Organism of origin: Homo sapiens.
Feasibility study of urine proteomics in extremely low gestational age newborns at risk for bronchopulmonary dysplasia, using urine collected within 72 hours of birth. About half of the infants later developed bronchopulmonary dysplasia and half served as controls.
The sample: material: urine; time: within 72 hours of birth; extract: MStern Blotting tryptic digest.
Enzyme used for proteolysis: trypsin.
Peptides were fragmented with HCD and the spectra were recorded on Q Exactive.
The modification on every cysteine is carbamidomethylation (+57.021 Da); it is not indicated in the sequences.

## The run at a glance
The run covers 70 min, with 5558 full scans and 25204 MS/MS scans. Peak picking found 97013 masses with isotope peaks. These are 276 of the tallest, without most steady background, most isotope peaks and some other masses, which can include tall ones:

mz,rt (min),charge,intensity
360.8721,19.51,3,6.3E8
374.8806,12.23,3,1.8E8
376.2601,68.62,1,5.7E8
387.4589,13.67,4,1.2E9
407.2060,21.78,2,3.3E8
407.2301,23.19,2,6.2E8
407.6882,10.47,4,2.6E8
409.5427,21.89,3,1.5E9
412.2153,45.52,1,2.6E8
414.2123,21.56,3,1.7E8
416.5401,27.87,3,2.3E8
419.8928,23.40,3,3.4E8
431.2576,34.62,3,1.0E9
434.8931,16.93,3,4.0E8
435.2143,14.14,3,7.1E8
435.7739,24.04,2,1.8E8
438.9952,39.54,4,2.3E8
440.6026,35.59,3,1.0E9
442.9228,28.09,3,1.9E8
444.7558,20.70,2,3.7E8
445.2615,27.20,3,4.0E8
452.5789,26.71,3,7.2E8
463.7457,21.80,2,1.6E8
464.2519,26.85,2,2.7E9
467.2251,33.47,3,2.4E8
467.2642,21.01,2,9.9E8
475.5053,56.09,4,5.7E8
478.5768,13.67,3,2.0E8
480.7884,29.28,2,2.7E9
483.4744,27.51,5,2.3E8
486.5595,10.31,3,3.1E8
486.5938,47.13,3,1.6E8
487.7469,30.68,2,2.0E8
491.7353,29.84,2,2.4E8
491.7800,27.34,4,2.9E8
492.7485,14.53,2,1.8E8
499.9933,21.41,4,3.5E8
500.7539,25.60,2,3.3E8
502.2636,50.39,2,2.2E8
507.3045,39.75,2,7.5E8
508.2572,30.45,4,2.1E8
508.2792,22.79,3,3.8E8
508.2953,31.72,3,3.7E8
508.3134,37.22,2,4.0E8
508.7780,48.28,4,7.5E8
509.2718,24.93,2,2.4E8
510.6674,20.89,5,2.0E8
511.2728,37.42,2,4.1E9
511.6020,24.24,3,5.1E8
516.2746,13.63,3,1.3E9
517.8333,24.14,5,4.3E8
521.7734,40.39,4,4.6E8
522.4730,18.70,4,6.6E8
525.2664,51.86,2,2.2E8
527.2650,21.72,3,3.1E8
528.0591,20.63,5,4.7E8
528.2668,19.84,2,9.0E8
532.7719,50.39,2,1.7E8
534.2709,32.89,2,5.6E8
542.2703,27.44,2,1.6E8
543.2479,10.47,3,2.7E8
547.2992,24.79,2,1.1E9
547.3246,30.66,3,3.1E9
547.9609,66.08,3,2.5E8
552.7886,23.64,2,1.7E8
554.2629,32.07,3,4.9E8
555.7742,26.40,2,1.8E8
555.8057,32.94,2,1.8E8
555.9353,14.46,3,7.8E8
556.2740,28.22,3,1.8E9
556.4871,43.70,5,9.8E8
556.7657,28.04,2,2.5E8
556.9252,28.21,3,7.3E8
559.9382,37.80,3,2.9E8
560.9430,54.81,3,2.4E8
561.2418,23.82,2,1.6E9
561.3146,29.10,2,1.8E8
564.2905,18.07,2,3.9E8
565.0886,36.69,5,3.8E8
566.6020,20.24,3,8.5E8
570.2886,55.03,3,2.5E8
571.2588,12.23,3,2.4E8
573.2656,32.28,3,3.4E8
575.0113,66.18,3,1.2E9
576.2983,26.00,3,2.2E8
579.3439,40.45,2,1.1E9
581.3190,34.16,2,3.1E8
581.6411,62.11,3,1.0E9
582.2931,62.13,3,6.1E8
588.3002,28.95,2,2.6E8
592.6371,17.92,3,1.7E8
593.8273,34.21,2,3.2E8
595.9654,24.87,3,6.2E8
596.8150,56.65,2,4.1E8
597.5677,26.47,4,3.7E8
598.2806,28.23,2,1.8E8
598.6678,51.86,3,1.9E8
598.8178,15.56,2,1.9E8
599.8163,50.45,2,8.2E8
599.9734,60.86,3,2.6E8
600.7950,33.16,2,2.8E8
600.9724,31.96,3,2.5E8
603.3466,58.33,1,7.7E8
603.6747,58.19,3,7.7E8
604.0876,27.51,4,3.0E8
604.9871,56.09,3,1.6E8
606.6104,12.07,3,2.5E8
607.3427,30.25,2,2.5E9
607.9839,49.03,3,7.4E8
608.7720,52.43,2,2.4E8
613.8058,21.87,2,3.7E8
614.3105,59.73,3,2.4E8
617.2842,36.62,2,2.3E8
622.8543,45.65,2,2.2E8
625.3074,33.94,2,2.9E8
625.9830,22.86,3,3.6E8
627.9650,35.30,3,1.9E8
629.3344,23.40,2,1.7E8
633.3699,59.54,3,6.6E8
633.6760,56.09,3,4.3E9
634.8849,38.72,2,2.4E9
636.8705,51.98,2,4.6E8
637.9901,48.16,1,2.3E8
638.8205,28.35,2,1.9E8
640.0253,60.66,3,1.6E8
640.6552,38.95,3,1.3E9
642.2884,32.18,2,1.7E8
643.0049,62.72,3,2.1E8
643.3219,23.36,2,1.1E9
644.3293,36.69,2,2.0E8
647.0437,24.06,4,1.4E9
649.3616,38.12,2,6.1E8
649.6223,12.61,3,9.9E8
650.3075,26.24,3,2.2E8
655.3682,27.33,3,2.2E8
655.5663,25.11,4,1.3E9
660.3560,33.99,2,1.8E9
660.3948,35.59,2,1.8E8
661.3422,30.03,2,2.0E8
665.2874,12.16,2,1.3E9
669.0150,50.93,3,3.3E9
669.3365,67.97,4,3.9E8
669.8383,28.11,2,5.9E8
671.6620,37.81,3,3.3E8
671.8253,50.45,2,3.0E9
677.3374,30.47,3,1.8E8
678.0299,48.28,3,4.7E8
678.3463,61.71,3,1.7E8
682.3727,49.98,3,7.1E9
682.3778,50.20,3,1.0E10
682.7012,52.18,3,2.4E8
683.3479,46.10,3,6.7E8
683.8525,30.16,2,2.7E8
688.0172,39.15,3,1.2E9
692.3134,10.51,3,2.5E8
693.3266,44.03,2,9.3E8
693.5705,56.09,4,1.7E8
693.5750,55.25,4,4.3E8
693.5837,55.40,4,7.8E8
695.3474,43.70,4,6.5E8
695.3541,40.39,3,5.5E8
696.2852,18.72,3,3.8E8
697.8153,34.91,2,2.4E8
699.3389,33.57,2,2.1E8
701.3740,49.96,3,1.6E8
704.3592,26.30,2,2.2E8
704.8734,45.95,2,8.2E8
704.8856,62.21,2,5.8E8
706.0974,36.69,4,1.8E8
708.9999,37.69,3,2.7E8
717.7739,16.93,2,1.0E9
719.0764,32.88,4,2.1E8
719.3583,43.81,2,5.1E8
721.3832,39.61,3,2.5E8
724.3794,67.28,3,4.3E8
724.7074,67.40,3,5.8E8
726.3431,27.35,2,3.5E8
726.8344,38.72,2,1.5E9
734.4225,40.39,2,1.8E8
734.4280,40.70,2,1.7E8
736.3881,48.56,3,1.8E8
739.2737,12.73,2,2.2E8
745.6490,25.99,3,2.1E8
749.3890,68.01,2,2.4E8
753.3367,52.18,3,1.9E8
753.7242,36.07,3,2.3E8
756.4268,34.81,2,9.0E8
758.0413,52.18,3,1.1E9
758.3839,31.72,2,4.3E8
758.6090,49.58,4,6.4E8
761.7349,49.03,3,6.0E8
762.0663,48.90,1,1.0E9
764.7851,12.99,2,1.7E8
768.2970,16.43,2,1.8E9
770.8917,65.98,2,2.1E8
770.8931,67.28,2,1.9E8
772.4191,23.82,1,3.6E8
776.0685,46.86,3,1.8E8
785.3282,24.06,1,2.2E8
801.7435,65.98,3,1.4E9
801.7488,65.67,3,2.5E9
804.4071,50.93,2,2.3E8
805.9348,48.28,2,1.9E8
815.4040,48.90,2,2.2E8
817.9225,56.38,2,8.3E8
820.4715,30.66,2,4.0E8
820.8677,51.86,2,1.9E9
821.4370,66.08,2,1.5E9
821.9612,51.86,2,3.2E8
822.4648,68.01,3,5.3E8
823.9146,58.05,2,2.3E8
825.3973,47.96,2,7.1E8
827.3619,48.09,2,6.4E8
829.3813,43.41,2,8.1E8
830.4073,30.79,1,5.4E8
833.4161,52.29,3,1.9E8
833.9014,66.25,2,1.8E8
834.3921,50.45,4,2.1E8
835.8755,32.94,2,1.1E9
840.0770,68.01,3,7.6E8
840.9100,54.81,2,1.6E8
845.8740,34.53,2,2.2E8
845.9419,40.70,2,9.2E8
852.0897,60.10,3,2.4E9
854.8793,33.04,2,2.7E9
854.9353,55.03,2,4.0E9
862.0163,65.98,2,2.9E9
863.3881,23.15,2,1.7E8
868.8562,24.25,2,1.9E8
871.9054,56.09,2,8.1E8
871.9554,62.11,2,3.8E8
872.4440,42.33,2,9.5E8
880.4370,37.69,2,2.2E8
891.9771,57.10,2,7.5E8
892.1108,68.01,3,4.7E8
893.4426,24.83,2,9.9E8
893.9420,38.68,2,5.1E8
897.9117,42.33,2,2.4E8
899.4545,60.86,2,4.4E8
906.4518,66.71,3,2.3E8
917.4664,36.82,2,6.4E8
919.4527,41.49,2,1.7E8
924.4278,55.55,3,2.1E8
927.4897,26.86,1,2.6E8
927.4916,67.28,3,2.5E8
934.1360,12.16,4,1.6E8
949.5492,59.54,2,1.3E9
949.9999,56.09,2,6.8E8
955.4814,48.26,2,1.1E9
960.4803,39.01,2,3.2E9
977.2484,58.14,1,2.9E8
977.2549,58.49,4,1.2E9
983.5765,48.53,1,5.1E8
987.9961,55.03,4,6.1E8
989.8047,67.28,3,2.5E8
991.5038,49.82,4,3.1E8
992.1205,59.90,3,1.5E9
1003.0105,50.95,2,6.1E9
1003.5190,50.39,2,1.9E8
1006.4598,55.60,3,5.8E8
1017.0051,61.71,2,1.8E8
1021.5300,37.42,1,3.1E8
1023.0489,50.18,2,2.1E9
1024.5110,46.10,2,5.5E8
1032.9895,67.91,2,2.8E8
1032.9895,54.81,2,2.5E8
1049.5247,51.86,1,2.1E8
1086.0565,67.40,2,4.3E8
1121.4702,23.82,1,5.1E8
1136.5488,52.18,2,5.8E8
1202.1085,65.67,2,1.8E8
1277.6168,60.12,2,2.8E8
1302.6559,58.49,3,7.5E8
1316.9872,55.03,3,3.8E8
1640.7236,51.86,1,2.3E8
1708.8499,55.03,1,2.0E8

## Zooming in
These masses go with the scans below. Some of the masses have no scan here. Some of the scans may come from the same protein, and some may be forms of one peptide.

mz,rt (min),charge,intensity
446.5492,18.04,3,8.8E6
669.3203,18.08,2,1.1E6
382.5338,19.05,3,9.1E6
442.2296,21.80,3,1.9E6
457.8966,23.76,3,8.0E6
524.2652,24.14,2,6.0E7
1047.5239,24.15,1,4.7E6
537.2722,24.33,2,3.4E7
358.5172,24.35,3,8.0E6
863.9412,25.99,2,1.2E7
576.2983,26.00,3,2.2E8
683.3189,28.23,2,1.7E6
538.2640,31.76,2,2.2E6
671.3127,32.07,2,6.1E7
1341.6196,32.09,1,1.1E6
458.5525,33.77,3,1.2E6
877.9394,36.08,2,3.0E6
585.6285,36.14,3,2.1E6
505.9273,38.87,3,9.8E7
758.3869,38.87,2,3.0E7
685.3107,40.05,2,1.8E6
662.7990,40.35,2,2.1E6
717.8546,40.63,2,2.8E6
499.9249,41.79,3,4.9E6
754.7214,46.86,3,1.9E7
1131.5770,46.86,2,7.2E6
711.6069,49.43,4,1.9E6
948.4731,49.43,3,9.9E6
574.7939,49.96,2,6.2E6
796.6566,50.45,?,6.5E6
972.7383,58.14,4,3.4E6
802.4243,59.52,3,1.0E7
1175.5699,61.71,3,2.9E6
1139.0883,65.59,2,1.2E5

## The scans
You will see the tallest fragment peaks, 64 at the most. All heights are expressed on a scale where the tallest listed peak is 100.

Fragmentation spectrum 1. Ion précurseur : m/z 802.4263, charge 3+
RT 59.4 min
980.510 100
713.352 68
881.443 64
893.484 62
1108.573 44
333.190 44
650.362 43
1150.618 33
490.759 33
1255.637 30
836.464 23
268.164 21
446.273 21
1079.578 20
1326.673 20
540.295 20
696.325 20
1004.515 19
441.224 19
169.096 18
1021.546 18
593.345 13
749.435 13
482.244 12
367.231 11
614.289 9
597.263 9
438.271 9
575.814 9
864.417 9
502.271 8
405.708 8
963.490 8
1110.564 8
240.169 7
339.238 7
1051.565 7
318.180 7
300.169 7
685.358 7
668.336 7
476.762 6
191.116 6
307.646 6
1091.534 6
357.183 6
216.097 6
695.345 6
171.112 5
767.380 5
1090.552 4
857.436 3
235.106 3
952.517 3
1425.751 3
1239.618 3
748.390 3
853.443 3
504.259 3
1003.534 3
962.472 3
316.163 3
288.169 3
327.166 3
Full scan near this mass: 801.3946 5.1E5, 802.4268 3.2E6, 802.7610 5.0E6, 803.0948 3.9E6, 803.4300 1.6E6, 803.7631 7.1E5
Labelled peaks: 333.190 (y2), 446.273 (y3), 593.345 (y4), 650.362 (y5), 749.435 (y6), 836.464 (y7), 893.484 (y8), 1021.546 (y9), 1108.573 (y10), 1255.637 (y11), 1326.673 (y12), 1425.751 (y13), 614.289 (b5), 307.646 (b5^2), 713.352 (b6), 357.183 (b6^2), 405.708 (b7^2), 881.443 (b8), 441.224 (b8^2), 980.510 (b9), 490.759 (b9^2), 1079.578 (b10), 540.295 (b10^2), 1150.618 (b11), 575.814 (b11^2), 316.163 (y2-NH3), 1003.534 (y9-H2O), 1004.515 (y9-NH3), 502.271 (y9-H2O^2), 1090.552 (y10-H2O), 1091.534 (y10-NH3), 235.106 (b4-NH3^2), 597.263 (b5-NH3), 695.345 (b6-H2O), 696.325 (b6-NH3), 864.417 (b8-NH3), 963.490 (b9-NH3), 482.244 (b9-NH3^2), 685.358 (a6), 853.443 (a8), 952.517 (a9), 169.096 (internal PA), 171.112 (internal AV), 216.097 (internal SQ), 268.164 (internal VPA), 300.169 (internal LW), 318.180 (internal VAF), 367.231 (internal VPAV), 438.271 (internal PAVVA), 504.259 (internal GFLW)
First choice: KENNQVPAVVAFSQGSVGFLWK
Conf.: 99%
Runners-up: none in contention

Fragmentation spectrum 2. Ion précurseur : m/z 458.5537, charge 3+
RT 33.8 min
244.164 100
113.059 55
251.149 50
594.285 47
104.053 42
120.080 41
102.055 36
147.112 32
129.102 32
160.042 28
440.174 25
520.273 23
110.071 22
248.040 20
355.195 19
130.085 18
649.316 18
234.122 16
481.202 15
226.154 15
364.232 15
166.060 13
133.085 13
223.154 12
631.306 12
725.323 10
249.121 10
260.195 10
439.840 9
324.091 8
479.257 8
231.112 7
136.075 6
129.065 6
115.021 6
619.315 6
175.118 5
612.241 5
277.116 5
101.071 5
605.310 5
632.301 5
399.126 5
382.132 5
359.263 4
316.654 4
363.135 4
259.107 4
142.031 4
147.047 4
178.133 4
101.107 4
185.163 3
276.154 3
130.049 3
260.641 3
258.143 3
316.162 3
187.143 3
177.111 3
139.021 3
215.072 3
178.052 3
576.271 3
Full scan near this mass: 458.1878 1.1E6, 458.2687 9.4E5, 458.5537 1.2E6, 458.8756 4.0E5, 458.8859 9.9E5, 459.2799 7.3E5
Labelled peaks: 147.112 (y1), 244.164 (y2), 520.273 (y4), 260.641 (y4^2), 649.316 (y5), 251.149 (b2), 364.232 (b3), 479.257 (b4), 594.285 (b5), 725.323 (b6), 129.102 (y1-H2O), 130.085 (y1-NH3), 226.154 (y2-H2O), 355.195 (y3-H2O), 631.306 (y5-H2O), 576.271 (b5-H2O), 223.154 (a2), 249.121 (internal EF-CO), 259.107 (internal EF-H2O), 277.116 (internal EF), 481.202 (internal HIDD), 101.107 (imm K), 102.055 (imm E), 104.053 (imm M), 110.071 (imm H), 120.080 (imm F)
First choice: LHIDDMEFEPK
Conf.: 99%
Runners-up: none in contention

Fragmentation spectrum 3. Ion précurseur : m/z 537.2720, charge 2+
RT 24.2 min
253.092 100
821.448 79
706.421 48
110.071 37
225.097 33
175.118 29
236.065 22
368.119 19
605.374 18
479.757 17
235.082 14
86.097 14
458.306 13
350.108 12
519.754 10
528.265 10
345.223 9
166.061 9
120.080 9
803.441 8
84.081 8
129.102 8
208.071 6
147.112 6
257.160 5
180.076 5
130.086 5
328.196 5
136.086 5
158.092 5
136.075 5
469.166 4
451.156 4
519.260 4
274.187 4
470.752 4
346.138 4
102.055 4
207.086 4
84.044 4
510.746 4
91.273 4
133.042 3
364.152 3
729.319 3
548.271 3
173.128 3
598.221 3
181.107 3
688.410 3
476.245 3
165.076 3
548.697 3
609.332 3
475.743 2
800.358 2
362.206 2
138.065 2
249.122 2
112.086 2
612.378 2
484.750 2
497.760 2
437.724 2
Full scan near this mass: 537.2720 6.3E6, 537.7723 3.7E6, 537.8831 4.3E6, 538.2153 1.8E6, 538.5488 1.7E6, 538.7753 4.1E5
Labelled peaks: 175.118 (y1), 274.187 (y2), 345.223 (y3), 458.306 (y4), 605.374 (y5), 706.421 (y6), 821.448 (y7), 479.757 (y8^2), 253.092 (b2), 368.119 (b3), 469.166 (b4), 729.319 (b6), 800.358 (b7), 158.092 (y1-NH3), 257.160 (y2-NH3), 328.196 (y3-NH3), 688.410 (y6-H2O), 803.441 (y7-H2O), 470.752 (y8-H2O^2), 235.082 (b2-H2O), 350.108 (b3-H2O), 451.156 (b4-H2O), 598.221 (b5-H2O), 225.097 (a2), 528.265 (precursor-H2O^2), 249.122 (internal TF), 346.138 (internal DTF-H2O), 362.206 (internal TFL), 364.152 (internal DTF), 86.097 (imm L/I), 110.071 (imm H), 112.086 (imm R-NH3), 120.080 (imm F)
First choice: DHDTFLAVR
Conf.: 99%
Runners-up: none in contention

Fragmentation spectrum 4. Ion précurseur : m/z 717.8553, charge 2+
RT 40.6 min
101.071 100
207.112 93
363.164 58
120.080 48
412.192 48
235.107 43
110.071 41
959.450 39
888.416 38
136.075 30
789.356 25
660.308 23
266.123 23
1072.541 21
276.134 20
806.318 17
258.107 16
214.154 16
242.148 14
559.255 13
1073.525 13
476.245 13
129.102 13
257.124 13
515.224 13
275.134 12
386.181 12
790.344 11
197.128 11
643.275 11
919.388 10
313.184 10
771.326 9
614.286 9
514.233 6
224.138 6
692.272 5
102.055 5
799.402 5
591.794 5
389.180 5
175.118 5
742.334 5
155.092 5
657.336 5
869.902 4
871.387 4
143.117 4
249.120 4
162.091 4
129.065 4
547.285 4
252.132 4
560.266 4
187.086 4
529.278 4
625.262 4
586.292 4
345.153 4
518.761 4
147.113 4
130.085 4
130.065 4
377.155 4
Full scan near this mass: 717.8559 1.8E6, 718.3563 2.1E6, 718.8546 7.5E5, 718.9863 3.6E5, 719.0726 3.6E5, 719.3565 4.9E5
Labelled peaks: 275.134 (y2), 412.192 (y3), 559.255 (y4), 660.308 (y5), 789.356 (y6), 888.416 (y7), 959.450 (y8), 1072.541 (y9), 235.107 (b2), 363.164 (b3), 476.245 (b4), 547.285 (b5), 129.065 (y1-H2O), 257.124 (y2-H2O), 258.107 (y2-NH3), 643.275 (y5-NH3), 771.326 (y6-H2O), 871.387 (y7-NH3), 591.794 (y10-H2O^2), 345.153 (b3-H2O), 529.278 (b5-H2O), 207.112 (a2), 214.154 (internal QL-CO), 242.148 (internal QL), 249.120 (internal TF), 266.123 (internal HQ), 276.134 (internal FQ), 313.184 (internal QLA), 386.181 (internal TFH), 515.224 (internal ETFH), 101.071 (imm Q), 102.055 (imm E), 110.071 (imm H), 120.080 (imm F)
First choice: SFQLAVETFHQQ
Conf.: 99%
Runners-up: none in contention

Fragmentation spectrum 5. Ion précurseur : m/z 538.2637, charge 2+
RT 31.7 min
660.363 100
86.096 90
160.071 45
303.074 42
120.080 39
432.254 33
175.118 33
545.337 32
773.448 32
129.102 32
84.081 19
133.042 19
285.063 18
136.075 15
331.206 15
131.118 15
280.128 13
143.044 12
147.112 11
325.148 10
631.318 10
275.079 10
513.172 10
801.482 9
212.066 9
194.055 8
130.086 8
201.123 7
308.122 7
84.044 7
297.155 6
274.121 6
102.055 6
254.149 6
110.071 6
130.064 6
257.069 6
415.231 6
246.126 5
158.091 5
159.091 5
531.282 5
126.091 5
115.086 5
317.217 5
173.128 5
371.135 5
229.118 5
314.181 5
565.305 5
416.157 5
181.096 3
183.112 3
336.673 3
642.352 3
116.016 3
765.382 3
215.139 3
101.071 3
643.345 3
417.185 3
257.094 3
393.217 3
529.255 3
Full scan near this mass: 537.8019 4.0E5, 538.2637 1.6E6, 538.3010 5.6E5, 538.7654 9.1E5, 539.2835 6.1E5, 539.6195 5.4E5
Labelled peaks: 175.118 (y1), 331.206 (y3), 432.254 (y4), 545.337 (y5), 660.363 (y6), 773.448 (y7), 143.044 (b1), 303.074 (b2), 416.157 (b3), 158.091 (y1-NH3), 314.181 (y3-NH3), 415.231 (y4-NH3), 642.352 (y6-H2O), 285.063 (b2-H2O), 513.172 (b4-H2O), 275.079 (a2), 529.255 (precursor-H2O^2), 201.123 (internal ID-CO), 215.139 (internal IT), 229.118 (internal ID), 246.126 (internal CI-CO), 274.121 (internal CI), 86.096 (imm L/I), 133.042 (imm C(cam))
First choice: (+27.99)-NCIDITGVR
Conf.: 90%
Runners-up: none in contention

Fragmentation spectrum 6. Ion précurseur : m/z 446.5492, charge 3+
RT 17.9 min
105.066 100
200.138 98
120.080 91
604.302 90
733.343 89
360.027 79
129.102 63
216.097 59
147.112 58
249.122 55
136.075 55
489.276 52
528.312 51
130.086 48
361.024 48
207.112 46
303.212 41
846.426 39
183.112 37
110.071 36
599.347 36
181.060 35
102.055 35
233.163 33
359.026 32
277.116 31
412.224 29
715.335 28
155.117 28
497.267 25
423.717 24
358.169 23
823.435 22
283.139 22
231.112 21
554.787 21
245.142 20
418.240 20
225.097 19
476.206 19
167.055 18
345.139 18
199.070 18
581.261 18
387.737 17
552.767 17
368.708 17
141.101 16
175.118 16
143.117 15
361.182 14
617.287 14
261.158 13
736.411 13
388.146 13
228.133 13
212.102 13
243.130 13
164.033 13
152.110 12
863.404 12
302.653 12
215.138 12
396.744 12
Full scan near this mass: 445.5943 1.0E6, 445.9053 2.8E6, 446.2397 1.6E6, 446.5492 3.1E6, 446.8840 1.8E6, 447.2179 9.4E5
Labelled peaks: 147.112 (y1), 303.212 (y2), 152.110 (y2^2), 418.240 (y3), 489.276 (y4), 245.142 (y4^2), 604.302 (y5), 302.653 (y5^2), 733.343 (y6), 846.426 (y7), 423.717 (y7^2), 216.097 (b2), 345.139 (b3), 129.102 (y1-H2O), 130.086 (y1-NH3), 715.335 (y6-H2O), 358.169 (y6-H2O^2), 552.767 (y9-H2O^2), 617.287 (y10-NH3^2), 199.070 (b2-NH3), 102.055 (imm E), 120.080 (imm F)
First choice: SQEFLEDADRK
Conf.: 99%
Runners-up: none in contention
Another precursor seems to contribute: NLDGISHAPNAVK (3+, m/z 445.91): 228.133 (b2), 528.312 (y5), 599.347 (y6), 736.411 (y7), 823.435 (y8)

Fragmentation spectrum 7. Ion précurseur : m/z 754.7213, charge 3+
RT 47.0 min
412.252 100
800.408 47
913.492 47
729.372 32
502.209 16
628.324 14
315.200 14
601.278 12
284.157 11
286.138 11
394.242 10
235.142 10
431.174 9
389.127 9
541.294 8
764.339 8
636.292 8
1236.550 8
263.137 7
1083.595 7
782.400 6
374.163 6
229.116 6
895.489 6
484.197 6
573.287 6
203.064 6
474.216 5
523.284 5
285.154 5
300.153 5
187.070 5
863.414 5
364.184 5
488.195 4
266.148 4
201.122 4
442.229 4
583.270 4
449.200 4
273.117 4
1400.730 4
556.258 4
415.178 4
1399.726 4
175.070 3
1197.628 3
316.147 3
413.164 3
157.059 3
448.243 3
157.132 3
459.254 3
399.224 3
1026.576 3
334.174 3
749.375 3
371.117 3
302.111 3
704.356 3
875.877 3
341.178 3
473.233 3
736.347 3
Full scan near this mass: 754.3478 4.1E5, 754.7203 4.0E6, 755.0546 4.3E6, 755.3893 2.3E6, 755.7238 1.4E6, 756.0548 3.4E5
Labelled peaks: 315.200 (y3), 412.252 (y4), 541.294 (y5), 628.324 (y6), 729.372 (y7), 800.408 (y8), 913.492 (y9), 1026.576 (y10), 1083.595 (y11), 1197.628 (y12), 1399.726 (y14), 203.064 (b2), 316.147 (b3), 431.174 (b4), 502.209 (b5), 601.278 (b6), 764.339 (b7), 863.414 (b8), 201.122 (y2-NH3), 394.242 (y4-H2O), 523.284 (y5-H2O), 782.400 (y8-H2O), 895.489 (y9-H2O), 448.243 (y9-H2O^2), 413.164 (b4-H2O), 484.197 (b5-H2O), 583.270 (b6-H2O), 175.070 (a2), 474.216 (a5), 573.287 (a6), 736.347 (a7), 187.070 (internal DA), 229.116 (internal DI), 235.142 (internal VY-CO), 263.137 (internal VY), 266.148 (internal PPA), 273.117 (internal TNG), 285.154 (internal NGI), 286.138 (internal DAV), 300.153 (internal IDA), 334.174 (internal AVY), 364.184 (internal YVT), 374.163 (internal TTNG), 415.178 (internal DIDA), 449.200 (internal DAVY), 1400.730 (y14 iso1)
First choice: SDIDAVYVTTNGIIATSEPPAK
Conf.: 99%
Runners-up: none in contention

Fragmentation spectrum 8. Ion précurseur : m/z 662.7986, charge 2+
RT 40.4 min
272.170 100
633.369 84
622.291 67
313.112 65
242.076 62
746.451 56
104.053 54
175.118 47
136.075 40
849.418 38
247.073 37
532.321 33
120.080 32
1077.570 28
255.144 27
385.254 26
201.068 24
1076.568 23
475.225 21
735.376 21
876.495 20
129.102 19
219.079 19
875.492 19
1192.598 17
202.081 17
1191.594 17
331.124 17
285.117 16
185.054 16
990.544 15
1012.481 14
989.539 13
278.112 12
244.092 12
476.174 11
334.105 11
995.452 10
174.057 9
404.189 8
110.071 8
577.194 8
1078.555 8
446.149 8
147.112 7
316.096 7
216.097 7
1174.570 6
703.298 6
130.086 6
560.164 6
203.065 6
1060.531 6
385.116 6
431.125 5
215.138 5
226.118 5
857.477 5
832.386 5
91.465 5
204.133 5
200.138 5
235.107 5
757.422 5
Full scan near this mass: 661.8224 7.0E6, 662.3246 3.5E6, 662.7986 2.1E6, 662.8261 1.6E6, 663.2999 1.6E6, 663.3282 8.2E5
Labelled peaks: 175.118 (y1), 404.189 (y3), 475.225 (y4), 622.291 (y5), 735.376 (y6), 849.418 (y7), 1012.481 (y8), 185.054 (b2), 242.076 (b3), 313.112 (b4), 476.174 (b5), 703.298 (b7), 832.386 (y7-NH3), 995.452 (y8-NH3), 285.117 (a4), 120.080 (imm F), 136.075 (imm Y)
First choice: SN(-17.03)GAYNIFANDR
Conf.: 60%
Runners-up: none in contention

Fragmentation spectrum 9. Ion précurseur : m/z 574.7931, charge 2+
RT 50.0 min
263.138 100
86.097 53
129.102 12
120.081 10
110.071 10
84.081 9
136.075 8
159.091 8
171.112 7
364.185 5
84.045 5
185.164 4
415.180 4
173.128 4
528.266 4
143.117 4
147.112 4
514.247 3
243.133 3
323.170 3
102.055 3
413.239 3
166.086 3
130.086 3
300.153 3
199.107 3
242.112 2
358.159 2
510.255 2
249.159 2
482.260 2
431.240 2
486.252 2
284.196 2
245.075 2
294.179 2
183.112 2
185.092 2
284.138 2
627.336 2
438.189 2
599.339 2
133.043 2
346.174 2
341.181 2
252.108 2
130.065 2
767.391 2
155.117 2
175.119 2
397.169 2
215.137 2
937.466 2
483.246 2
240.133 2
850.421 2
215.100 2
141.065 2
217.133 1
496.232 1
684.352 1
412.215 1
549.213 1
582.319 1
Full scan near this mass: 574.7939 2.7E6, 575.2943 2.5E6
Labelled peaks: 166.086 (y1), 263.138 (y2), 364.185 (y3), 171.112 (b2), 284.196 (b3), 413.239 (b4), 528.266 (b5), 627.336 (b6), 684.352 (b7), 346.174 (y3-H2O), 510.255 (b5-H2O), 767.391 (b8-H2O), 143.117 (a2), 599.339 (a6), 199.107 (internal TP), 215.100 (internal DV), 215.137 (internal LE-CO), 243.133 (internal LE), 245.075 (internal ED), 300.153 (internal GLE), 358.159 (internal LED), 415.180 (internal GLED), 84.045 (imm E-H2O), 86.097 (imm L/I), 102.055 (imm E), 120.081 (imm F)
First choice: LGLEDVGTTPF
Conf.: 99%
Runners-up: none in contention

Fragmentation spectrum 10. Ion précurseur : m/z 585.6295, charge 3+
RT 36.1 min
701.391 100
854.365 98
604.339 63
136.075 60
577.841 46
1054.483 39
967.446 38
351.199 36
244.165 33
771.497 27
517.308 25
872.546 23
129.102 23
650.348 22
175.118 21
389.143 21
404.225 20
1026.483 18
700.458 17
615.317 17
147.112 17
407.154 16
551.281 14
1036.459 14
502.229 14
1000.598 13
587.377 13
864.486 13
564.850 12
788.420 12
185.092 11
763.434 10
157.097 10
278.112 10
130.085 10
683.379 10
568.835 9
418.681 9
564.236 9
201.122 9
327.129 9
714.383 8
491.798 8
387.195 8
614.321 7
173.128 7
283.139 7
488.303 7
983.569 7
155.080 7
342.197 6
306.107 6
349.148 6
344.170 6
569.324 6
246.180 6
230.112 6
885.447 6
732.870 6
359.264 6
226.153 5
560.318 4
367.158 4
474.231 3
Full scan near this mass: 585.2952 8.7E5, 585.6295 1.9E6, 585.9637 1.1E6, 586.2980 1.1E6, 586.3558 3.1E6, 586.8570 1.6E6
Labelled peaks: 175.118 (y1), 404.225 (y3), 517.308 (y4), 604.339 (y5), 701.391 (y6), 351.199 (y6^2), 788.420 (y7), 732.870 (y12^2), 854.365 (b6), 967.446 (b7), 1054.483 (b8), 387.195 (y3-NH3), 683.379 (y6-H2O), 342.197 (y6-H2O^2), 418.681 (b6-H2O^2), 1036.459 (b8-H2O), 1026.483 (a8), 157.097 (internal SP-CO), 173.128 (internal LS-CO), 185.092 (internal SP), 201.122 (internal LS), 230.112 (internal TQ), 564.236 (internal YRED), 136.075 (imm Y)
First choice: (+27.99)-VYYREDLSPSITQR
Conf.: 80%
Runners-up: none in contention

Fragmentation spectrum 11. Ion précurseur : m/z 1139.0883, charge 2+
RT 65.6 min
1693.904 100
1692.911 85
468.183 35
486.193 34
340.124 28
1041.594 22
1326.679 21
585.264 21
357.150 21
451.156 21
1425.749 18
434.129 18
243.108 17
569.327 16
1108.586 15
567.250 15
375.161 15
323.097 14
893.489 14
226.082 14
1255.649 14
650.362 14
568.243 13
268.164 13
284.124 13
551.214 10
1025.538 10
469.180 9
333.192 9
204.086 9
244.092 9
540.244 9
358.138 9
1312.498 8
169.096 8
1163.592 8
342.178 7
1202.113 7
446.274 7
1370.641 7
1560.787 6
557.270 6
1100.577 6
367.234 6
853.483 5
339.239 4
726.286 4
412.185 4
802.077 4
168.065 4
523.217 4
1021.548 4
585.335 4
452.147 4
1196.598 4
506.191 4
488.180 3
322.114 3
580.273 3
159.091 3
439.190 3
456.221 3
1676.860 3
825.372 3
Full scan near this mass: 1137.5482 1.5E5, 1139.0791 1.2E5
Compared with scan 1, the neutral mass is about 128.10 Da lighter. Recurring here: that scan's y3, y5, y8, y9, y10, y11, y12 and y13. Shifted by that mass: that scan's b5 to 486.193 (b4 here), b6 to 585.264 (b5 here).
Labelled peaks: 333.192 (y2), 446.274 (y3), 650.362 (y5), 893.489 (y8), 1021.548 (y9), 1108.586 (y10), 1255.649 (y11), 1326.679 (y12), 1425.749 (y13), 1692.911 (y16), 244.092 (b2), 358.138 (b3), 486.193 (b4), 585.264 (b5), 226.082 (b2-H2O), 340.124 (b3-H2O), 468.183 (b4-H2O), 567.250 (b5-H2O), 568.243 (b5-NH3), 557.270 (a5), 169.096 (internal PA), 243.108 (internal NQ), 268.164 (internal VPA), 342.178 (internal NQV), 357.150 (internal NNQ), 367.234 (internal VPAV), 456.221 (internal NNQV), 159.091 (imm W), 1693.904 (y16 iso1)
First choice: ENNQVPAVVAFSQGSVGFLWK
Conf.: 99%
Runners-up: none in contention

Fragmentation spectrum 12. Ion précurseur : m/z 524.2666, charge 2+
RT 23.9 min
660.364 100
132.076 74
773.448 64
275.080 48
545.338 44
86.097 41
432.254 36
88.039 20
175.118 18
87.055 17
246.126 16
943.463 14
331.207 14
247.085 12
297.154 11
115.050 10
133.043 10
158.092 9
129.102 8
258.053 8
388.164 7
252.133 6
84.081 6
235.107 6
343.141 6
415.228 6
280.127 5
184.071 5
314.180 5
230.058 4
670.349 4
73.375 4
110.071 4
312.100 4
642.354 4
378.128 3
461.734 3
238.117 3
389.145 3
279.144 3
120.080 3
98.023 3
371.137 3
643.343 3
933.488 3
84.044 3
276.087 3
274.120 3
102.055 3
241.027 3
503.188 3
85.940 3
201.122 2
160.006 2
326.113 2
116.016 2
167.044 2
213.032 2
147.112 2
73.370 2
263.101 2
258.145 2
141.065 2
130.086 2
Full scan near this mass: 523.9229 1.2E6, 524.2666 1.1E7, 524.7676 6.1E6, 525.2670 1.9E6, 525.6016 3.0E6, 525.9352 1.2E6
Relative to scan 5, this peptide measures about 27.99 Da lighter. The peaks in common include that scan's y1, y3, y4, y5, y6 and y7. Moved by the same mass: scan 5's b2 to 275.080, b3 to 388.164.
Labelled peaks: 175.118 (y1), 331.207 (y3), 432.254 (y4), 545.338 (y5), 660.364 (y6), 773.448 (y7), 275.080 (b2), 388.164 (b3), 503.188 (b4), 158.092 (y1-NH3), 314.180 (y3-NH3), 415.228 (y4-NH3), 642.354 (y6-H2O), 643.343 (y6-NH3), 258.053 (b2-NH3), 371.137 (b3-NH3), 87.055 (a1), 247.085 (a2), 246.126 (internal CI-CO), 258.145 (internal TGV), 274.120 (internal CI), 389.145 (internal CID), 86.097 (imm L/I), 88.039 (imm D), 133.043 (imm C(cam))
First choice: NCIDITGVR
Conf.: 99%
Runners-up: none in contention

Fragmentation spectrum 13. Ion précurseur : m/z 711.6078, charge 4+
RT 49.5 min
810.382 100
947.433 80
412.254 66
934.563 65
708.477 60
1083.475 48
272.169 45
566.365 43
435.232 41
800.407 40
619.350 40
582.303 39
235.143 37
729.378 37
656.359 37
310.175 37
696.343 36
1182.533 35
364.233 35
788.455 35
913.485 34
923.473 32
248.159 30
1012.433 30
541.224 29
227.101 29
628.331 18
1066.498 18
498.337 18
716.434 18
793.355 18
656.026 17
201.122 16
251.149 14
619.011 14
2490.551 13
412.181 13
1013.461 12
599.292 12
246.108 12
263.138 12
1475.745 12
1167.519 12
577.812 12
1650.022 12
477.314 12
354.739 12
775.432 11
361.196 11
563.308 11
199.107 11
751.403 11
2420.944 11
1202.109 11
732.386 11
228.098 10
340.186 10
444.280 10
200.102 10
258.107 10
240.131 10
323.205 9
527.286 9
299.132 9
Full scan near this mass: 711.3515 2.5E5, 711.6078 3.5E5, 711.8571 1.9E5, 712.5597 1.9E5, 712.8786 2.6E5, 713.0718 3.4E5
Relative to scan 7, this peptide measures about 581.26 Da heavier. Shared peaks include that scan's y4, y6, y7, y8 and y9. Moved by the same mass: that scan's b4 to 1012.433 (b8 here), b5 to 1083.475 (b9 here), b6 to 1182.533 (b10 here).
Labelled peaks: 412.254 (y4), 628.331 (y6), 729.378 (y7), 800.407 (y8), 913.485 (y9), 1012.433 (b8), 1083.475 (b9), 1182.533 (b10), 201.122 (y2-NH3)
First choice: FYDRSDIDAVYVTTNGIIATSEPPAK
Conf.: 90%
Runners-up: none in contention

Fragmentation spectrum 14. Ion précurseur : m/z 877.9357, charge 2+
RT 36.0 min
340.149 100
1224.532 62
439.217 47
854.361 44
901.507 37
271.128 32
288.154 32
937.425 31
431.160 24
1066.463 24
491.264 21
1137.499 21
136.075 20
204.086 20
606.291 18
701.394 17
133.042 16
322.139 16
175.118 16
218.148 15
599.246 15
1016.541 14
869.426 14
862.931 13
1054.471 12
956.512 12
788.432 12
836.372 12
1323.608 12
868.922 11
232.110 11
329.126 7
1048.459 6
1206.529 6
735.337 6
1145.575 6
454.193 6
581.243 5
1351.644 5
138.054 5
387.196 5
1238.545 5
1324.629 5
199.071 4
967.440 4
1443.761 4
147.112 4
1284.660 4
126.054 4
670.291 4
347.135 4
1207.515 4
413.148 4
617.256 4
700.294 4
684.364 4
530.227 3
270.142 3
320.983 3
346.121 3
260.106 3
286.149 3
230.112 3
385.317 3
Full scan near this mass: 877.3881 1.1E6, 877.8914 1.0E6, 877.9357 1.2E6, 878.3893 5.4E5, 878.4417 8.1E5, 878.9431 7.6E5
Labelled peaks: 175.118 (y1), 701.394 (y6), 788.432 (y7), 901.507 (y8), 1016.541 (y9), 1145.575 (y10), 454.193 (b3), 854.361 (b6), 967.440 (b7), 1054.471 (b8), 1238.545 (b10), 1351.644 (b11), 286.149 (y2-NH3), 387.196 (y3-NH3), 684.364 (y6-NH3), 1284.660 (y11-NH3), 836.372 (b6-H2O), 868.922 (precursor-H2O^2), 869.426 (precursor-NH3^2), 136.075 (imm Y)
First choice: (+27.99)-VYYREDLSPSITQR
Conf.: 85%
Runners-up: none in contention

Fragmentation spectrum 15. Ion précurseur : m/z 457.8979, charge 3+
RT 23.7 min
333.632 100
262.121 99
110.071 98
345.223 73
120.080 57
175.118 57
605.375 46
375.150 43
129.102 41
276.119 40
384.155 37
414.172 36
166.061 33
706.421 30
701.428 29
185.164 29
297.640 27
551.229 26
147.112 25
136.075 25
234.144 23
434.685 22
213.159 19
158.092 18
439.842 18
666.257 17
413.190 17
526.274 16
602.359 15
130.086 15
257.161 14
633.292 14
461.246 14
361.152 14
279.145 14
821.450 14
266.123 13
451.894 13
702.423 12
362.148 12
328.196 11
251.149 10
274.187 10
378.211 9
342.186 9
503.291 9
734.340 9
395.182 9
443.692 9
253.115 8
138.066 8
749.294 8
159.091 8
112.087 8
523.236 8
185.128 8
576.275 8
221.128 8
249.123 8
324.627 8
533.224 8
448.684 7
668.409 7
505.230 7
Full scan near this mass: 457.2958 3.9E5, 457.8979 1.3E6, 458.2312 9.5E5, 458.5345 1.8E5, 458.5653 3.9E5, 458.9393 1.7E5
Against scan 3, this peptide measures about 298.14 Da heavier. The peaks in common include scan 3's y1, y2, y3, y5, y6 and y7. Shifted by that mass: that scan's b2 to 551.229 (b4 here), b3 to 666.257 (b5 here).
Labelled peaks: 175.118 (y1), 274.187 (y2), 345.223 (y3), 605.375 (y5), 706.421 (y6), 821.450 (y7), 414.172 (b3), 551.229 (b4), 276.119 (b4^2), 666.257 (b5), 333.632 (b5^2), 384.155 (b6^2), 158.092 (y1-NH3), 257.161 (y2-NH3), 328.196 (y3-NH3), 533.224 (b4-H2O), 324.627 (b5-H2O^2), 749.294 (b6-H2O), 375.150 (b6-H2O^2), 448.684 (b7-H2O^2), 505.230 (b8-H2O^2), 523.236 (a4), 451.894 (precursor-H2O^3), 185.128 (internal LA), 221.128 (internal TF-CO), 249.123 (internal TF), 110.071 (imm H), 112.087 (imm R-NH3), 120.080 (imm F)
First choice: (+27.99)-NRDHDTFLAVR
Conf.: 85%
Runners-up: none in contention

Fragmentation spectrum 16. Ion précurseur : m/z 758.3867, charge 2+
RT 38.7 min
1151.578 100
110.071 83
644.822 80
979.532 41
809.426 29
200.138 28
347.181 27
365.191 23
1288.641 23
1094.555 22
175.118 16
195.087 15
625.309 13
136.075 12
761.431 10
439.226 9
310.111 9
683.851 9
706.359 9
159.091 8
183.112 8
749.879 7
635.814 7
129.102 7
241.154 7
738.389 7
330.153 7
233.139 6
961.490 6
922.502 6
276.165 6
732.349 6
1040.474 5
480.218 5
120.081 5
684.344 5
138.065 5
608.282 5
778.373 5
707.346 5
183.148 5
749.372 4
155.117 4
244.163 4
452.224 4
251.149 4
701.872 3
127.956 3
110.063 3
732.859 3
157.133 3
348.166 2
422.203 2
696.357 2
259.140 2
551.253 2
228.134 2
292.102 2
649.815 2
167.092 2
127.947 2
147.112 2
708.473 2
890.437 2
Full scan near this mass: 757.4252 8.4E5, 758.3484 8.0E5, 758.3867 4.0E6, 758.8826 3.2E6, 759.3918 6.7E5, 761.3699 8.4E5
Labelled peaks: 175.118 (y1), 276.165 (y2), 439.226 (y3), 625.309 (y4), 738.389 (y5), 809.426 (y6), 922.502 (y7), 979.532 (y8), 1094.555 (y9), 1151.578 (y10), 1288.641 (y11), 644.822 (y11^2), 228.134 (b2), 365.191 (b3), 707.346 (b7), 778.373 (b8), 259.140 (y2-NH3), 422.203 (y3-NH3), 608.282 (y4-NH3), 635.814 (y11-H2O^2), 347.181 (b3-H2O), 348.166 (b3-NH3), 200.138 (a2), 749.372 (precursor-H2O^2), 749.879 (precursor-NH3^2), 167.092 (internal HG-CO), 195.087 (internal HG), 251.149 (internal LH), 310.111 (internal HGD), 110.071 (imm H), 136.075 (imm Y), 159.091 (imm W)
First choice: NLHGDGIALWYTR
Conf.: 99%
Runners-up: none in contention

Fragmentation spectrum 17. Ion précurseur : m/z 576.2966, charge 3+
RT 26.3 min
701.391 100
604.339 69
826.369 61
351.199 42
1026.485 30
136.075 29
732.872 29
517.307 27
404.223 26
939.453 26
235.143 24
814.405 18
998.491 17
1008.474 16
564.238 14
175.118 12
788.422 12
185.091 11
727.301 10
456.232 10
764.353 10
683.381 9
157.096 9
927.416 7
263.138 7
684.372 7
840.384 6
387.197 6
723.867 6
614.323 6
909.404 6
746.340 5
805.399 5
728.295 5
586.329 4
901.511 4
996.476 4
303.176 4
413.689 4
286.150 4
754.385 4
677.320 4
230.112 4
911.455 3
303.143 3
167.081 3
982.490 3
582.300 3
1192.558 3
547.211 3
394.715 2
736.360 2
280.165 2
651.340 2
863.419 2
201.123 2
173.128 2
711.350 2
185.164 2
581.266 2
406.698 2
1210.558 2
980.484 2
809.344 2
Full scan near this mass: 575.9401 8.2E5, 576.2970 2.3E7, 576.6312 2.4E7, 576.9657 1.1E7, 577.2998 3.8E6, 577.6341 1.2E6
Relative to scan 14, this peptide measures about 27.99 Da lighter. Recurring here: that scan's y1, y6, y7 and y8. Shifted by that mass: scan 14's b6 to 826.369, b7 to 939.453, b8 to 1026.485, b10 to 1210.558.
Labelled peaks: 175.118 (y1), 303.176 (y2), 404.223 (y3), 517.307 (y4), 604.339 (y5), 701.391 (y6), 351.199 (y6^2), 788.422 (y7), 394.715 (y7^2), 901.511 (y8), 651.340 (y11^2), 732.872 (y12^2), 814.405 (y13^2), 263.138 (b2), 582.300 (b4), 826.369 (b6), 413.689 (b6^2), 939.453 (b7), 1026.485 (b8), 1210.558 (b10), 286.150 (y2-NH3), 387.197 (y3-NH3), 586.329 (y5-H2O), 683.381 (y6-H2O), 723.867 (y12-H2O^2), 805.399 (y13-H2O^2), 809.344 (b6-NH3), 1008.474 (b8-H2O), 1192.558 (b10-H2O), 235.143 (a2), 911.455 (a7), 998.491 (a8), 157.096 (internal SP-CO), 167.081 (internal SP-H2O), 173.128 (internal LS-CO), 185.091 (internal SP), 201.123 (internal LS), 230.112 (internal TQ), 564.238 (internal YRED), 136.075 (imm Y)
First choice: VYYREDLSPSITQR
Conf.: 99%
Runners-up: none in contention

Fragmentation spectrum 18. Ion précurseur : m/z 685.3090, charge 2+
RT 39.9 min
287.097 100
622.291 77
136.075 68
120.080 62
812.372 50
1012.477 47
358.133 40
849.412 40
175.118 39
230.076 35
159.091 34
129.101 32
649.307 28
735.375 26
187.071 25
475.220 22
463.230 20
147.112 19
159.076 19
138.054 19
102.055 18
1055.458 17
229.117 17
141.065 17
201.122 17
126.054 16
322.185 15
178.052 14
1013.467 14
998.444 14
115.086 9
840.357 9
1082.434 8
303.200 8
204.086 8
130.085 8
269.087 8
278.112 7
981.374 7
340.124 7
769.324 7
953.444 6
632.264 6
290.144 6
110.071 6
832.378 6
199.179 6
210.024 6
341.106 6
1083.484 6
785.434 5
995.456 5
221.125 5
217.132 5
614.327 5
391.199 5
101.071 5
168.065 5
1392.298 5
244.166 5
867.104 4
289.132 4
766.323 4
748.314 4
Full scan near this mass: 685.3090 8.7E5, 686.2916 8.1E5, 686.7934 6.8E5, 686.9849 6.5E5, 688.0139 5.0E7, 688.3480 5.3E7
Labelled peaks: 175.118 (y1), 290.144 (y2), 475.220 (y4), 622.291 (y5), 735.375 (y6), 849.412 (y7), 1012.477 (y8), 230.076 (b2), 287.097 (b3), 358.133 (b4), 748.314 (b7), 832.378 (y7-NH3), 995.456 (y8-NH3), 269.087 (b3-H2O), 340.124 (b4-H2O), 341.106 (b4-NH3), 278.112 (internal YN), 120.080 (imm F), 136.075 (imm Y)
First choice: (+27.99)-SNGAYNIFANDR
Conf.: 70%
Runners-up: S(+27.99)NGAYNIFANDR (15%)
Positional isomers that this scan does not fully resolve.

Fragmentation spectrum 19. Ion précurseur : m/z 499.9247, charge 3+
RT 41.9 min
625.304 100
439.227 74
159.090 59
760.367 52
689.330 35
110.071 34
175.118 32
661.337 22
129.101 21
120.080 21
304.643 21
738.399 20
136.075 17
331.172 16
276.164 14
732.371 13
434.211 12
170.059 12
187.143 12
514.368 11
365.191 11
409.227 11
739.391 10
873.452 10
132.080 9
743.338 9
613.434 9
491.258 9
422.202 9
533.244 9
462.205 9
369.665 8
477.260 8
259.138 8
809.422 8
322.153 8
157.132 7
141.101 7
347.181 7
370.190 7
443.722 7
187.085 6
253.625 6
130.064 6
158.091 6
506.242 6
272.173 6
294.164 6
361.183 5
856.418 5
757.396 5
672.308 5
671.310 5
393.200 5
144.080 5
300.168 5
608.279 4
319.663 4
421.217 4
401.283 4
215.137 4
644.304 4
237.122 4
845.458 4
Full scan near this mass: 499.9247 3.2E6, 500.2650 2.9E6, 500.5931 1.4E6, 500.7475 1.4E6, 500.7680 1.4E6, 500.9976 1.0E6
Against scan 16, the neutral mass is about 18.01 Da lighter. Shared peaks include scan 16's b3, y1, y2, y3, y4 and y6. Shifted by that mass: scan 16's b7 to 689.330, b8 to 760.367.
Labelled peaks: 175.118 (y1), 276.164 (y2), 439.227 (y3), 625.304 (y4), 809.422 (y6), 365.191 (b3), 689.330 (b7), 760.367 (b8), 873.452 (b9), 158.091 (y1-NH3), 259.138 (y2-NH3), 421.217 (y3-H2O), 422.202 (y3-NH3), 608.279 (y4-NH3), 304.643 (y4-NH3^2), 361.183 (y5-NH3^2), 347.181 (b3-H2O), 672.308 (b7-NH3), 743.338 (b8-NH3), 856.418 (b9-NH3), 661.337 (a7), 732.371 (a8), 845.458 (a9), 272.173 (internal LW-CO), 300.168 (internal LW), 110.071 (imm H), 136.075 (imm Y), 159.090 (imm W)
First choice: NLHGD(-18.01)GIALWYTR
Conf.: 80%
Runners-up: none in contention

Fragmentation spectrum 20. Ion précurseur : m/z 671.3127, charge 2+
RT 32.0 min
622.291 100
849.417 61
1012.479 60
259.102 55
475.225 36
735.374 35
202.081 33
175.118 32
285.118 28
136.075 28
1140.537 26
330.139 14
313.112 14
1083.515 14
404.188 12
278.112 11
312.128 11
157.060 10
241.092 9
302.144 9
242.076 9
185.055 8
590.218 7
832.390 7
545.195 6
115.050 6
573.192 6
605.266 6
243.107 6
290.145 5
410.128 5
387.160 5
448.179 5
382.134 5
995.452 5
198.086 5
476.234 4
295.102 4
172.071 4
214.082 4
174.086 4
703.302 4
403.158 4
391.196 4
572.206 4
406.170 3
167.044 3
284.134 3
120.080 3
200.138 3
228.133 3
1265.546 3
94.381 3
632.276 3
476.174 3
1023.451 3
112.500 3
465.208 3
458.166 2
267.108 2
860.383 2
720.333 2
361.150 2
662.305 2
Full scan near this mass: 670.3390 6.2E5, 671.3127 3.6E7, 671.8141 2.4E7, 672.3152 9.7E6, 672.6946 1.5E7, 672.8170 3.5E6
Labelled peaks: 175.118 (y1), 290.145 (y2), 404.188 (y3), 475.225 (y4), 622.291 (y5), 735.374 (y6), 849.417 (y7), 1012.479 (y8), 1083.515 (y9), 1140.537 (y10), 202.081 (b2), 259.102 (b3), 330.139 (b4), 720.333 (b7), 387.160 (y3-NH3), 605.266 (y5-NH3), 832.390 (y7-NH3), 995.452 (y8-NH3), 185.055 (b2-NH3), 241.092 (b3-H2O), 242.076 (b3-NH3), 312.128 (b4-H2O), 313.112 (b4-NH3), 476.174 (b5-NH3), 590.218 (b6-NH3), 703.302 (b7-NH3), 174.086 (a2), 302.144 (a4), 662.305 (precursor-H2O^2), 172.071 (internal NG), 200.138 (internal NI-CO), 228.133 (internal NI), 243.107 (internal NGA), 278.112 (internal YN), 391.196 (internal YNI), 406.170 (internal NGAY), 448.179 (internal FAND), 120.080 (imm F), 136.075 (imm Y)
First choice: SNGAYNIFANDR
Conf.: 99%
Runners-up: none in contention

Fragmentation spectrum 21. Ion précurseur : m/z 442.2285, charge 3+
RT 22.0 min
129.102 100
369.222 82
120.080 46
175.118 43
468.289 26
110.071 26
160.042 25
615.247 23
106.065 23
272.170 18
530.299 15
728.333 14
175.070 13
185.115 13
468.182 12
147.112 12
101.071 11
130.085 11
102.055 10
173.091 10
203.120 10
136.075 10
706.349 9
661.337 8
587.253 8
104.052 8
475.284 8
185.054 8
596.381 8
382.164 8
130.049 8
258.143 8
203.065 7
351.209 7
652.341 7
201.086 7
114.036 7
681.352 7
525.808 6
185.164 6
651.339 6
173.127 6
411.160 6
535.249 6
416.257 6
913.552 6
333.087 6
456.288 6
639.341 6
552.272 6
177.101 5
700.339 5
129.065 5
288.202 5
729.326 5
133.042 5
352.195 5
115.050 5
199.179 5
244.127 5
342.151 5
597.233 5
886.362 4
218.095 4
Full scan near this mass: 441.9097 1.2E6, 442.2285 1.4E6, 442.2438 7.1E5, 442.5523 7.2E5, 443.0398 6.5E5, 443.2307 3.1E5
Labelled peaks: no assignments
First choice: unassigned

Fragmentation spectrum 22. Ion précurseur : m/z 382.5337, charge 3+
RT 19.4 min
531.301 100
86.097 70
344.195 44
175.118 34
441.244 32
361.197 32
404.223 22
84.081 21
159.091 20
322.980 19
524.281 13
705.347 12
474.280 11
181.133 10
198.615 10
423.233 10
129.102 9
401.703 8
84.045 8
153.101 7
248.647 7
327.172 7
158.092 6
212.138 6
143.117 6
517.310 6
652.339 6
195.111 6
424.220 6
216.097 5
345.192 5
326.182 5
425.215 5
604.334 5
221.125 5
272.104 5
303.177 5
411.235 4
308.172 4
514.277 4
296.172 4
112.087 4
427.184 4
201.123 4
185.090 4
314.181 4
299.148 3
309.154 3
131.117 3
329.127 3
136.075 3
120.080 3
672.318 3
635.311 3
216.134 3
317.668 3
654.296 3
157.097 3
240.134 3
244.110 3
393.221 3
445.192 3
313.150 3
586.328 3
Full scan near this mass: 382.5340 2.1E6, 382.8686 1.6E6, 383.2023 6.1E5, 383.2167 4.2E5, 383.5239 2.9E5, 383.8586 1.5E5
Compared with scan 17, the neutral mass is about 581.29 Da lighter. Shared peaks include that scan's y1, y2, y3, y4 and y5. Moved by the same mass: scan 17's b8 to 445.192 (b4 here).
Labelled peaks: 175.118 (y1), 303.177 (y2), 404.223 (y3), 517.310 (y4), 604.334 (y5), 445.192 (b4), 158.092 (y1-NH3), 586.328 (y5-H2O), 427.184 (b4-H2O), 84.045 (imm E-H2O), 86.097 (imm L/I), 112.087 (imm R-NH3)
First choice: EDLSPSITQR
Conf.: 90%
Runners-up: none in contention

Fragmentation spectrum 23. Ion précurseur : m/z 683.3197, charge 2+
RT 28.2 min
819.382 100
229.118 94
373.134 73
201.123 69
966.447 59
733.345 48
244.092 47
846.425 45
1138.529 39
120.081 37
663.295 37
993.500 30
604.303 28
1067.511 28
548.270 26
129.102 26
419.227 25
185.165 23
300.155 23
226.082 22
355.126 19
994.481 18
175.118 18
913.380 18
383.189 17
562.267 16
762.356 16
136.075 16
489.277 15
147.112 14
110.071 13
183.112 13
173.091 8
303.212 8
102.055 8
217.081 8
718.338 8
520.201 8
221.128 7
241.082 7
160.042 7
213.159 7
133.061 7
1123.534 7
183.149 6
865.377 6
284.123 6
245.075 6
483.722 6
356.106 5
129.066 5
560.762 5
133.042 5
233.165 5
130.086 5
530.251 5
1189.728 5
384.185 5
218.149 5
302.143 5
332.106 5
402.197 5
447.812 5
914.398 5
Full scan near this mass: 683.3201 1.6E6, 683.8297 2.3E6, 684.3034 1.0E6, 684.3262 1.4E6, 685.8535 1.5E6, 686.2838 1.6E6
Relative to scan 6, this peptide measures about 28.00 Da heavier. Shared peaks include that scan's y1, y2, y4, y5, y6 and y7. Moved by the same mass: scan 6's b2 to 244.092, b3 to 373.134.
Labelled peaks: 147.112 (y1), 303.212 (y2), 489.277 (y4), 604.303 (y5), 733.345 (y6), 846.425 (y7), 993.500 (y8), 244.092 (b2), 373.134 (b3), 520.201 (b4), 129.102 (y1-H2O), 130.086 (y1-NH3), 226.082 (b2-H2O), 355.126 (b3-H2O), 356.106 (b3-NH3), 102.055 (imm E), 120.081 (imm F)
First choice: (+27.99)-SQEFLEDADRK
Conf.: 75%
Runners-up: S(+27.99)QEFLEDADRK (15%)
Positional isomers that this scan does not fully resolve.

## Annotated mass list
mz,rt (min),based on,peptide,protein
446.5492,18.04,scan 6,SQEFLEDADRK,VCAM1
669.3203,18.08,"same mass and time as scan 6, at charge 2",SQEFLEDADRK,VCAM1
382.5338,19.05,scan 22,EDLSPSITQR,NID1
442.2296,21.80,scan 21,unknown,-
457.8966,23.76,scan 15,(+27.99)-NRDHDTFLAVR,LMAN2
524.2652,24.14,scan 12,NCIDITGVR,LMAN2
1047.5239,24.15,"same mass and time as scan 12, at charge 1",NCIDITGVR,LMAN2
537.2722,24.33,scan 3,DHDTFLAVR,LMAN2
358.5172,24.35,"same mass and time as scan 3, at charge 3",DHDTFLAVR,LMAN2
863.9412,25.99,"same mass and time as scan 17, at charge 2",VYYREDLSPSITQR,NID1
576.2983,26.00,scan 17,VYYREDLSPSITQR,NID1
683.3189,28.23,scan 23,(+27.99)-SQEFLEDADRK (site uncertain),VCAM1
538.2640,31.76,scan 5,(+27.99)-NCIDITGVR,LMAN2
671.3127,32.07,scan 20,SNGAYNIFANDR,NID1
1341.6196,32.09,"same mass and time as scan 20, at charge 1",SNGAYNIFANDR,NID1
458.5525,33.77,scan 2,LHIDDMEFEPK,VCAM1
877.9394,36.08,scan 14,(+27.99)-VYYREDLSPSITQR,NID1
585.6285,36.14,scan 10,(+27.99)-VYYREDLSPSITQR (uncertain),"NID1, if the peptide is right"
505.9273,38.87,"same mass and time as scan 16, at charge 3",NLHGDGIALWYTR,LMAN2
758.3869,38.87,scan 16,NLHGDGIALWYTR,LMAN2
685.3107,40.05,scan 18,(+27.99)-SNGAYNIFANDR (site uncertain),NID1
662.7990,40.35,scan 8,SN(-17.03)GAYNIFANDR (uncertain),"NID1, if the peptide is right"
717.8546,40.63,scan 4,SFQLAVETFHQQ,NID1
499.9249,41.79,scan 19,NLHGD(-18.01)GIALWYTR (uncertain),"LMAN2, if the peptide is right"
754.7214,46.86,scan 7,SDIDAVYVTTNGIIATSEPPAK,NID1
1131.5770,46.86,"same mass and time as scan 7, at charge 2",SDIDAVYVTTNGIIATSEPPAK,NID1
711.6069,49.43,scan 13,FYDRSDIDAVYVTTNGIIATSEPPAK,NID1
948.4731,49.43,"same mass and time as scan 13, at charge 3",FYDRSDIDAVYVTTNGIIATSEPPAK,NID1
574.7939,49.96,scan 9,LGLEDVGTTPF,NID1
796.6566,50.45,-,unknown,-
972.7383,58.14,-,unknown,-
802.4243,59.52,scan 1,KENNQVPAVVAFSQGSVGFLWK,NID1
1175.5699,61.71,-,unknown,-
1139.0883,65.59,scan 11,ENNQVPAVVAFSQGSVGFLWK,NID1

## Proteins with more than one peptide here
- Scans 1, 4, 7, 9, 11, 13, 14, 17, 18, 20 and 22: 9 peptides of Nidogen-1 (NID1, P14543). These scans cover residues 65-90, 120-133, 210-243, 303-313 and 352-363 of its 1247 residues. Scans 8 and 10 may belong here too.
- Scans 2, 6 and 23: 2 peptides of Vascular cell adhesion protein 1 (VCAM1, P19320). These scans cover residues 161-171 and 487-497 of its 739 residues.
- Scans 3, 5, 12, 15 and 16: 4 peptides of Vesicular integral-membrane protein VIP36 (LMAN2, Q12907). These scans cover residues 127-139, 208-218 and 238-246 of its 356 residues. Scan 19 may belong here too.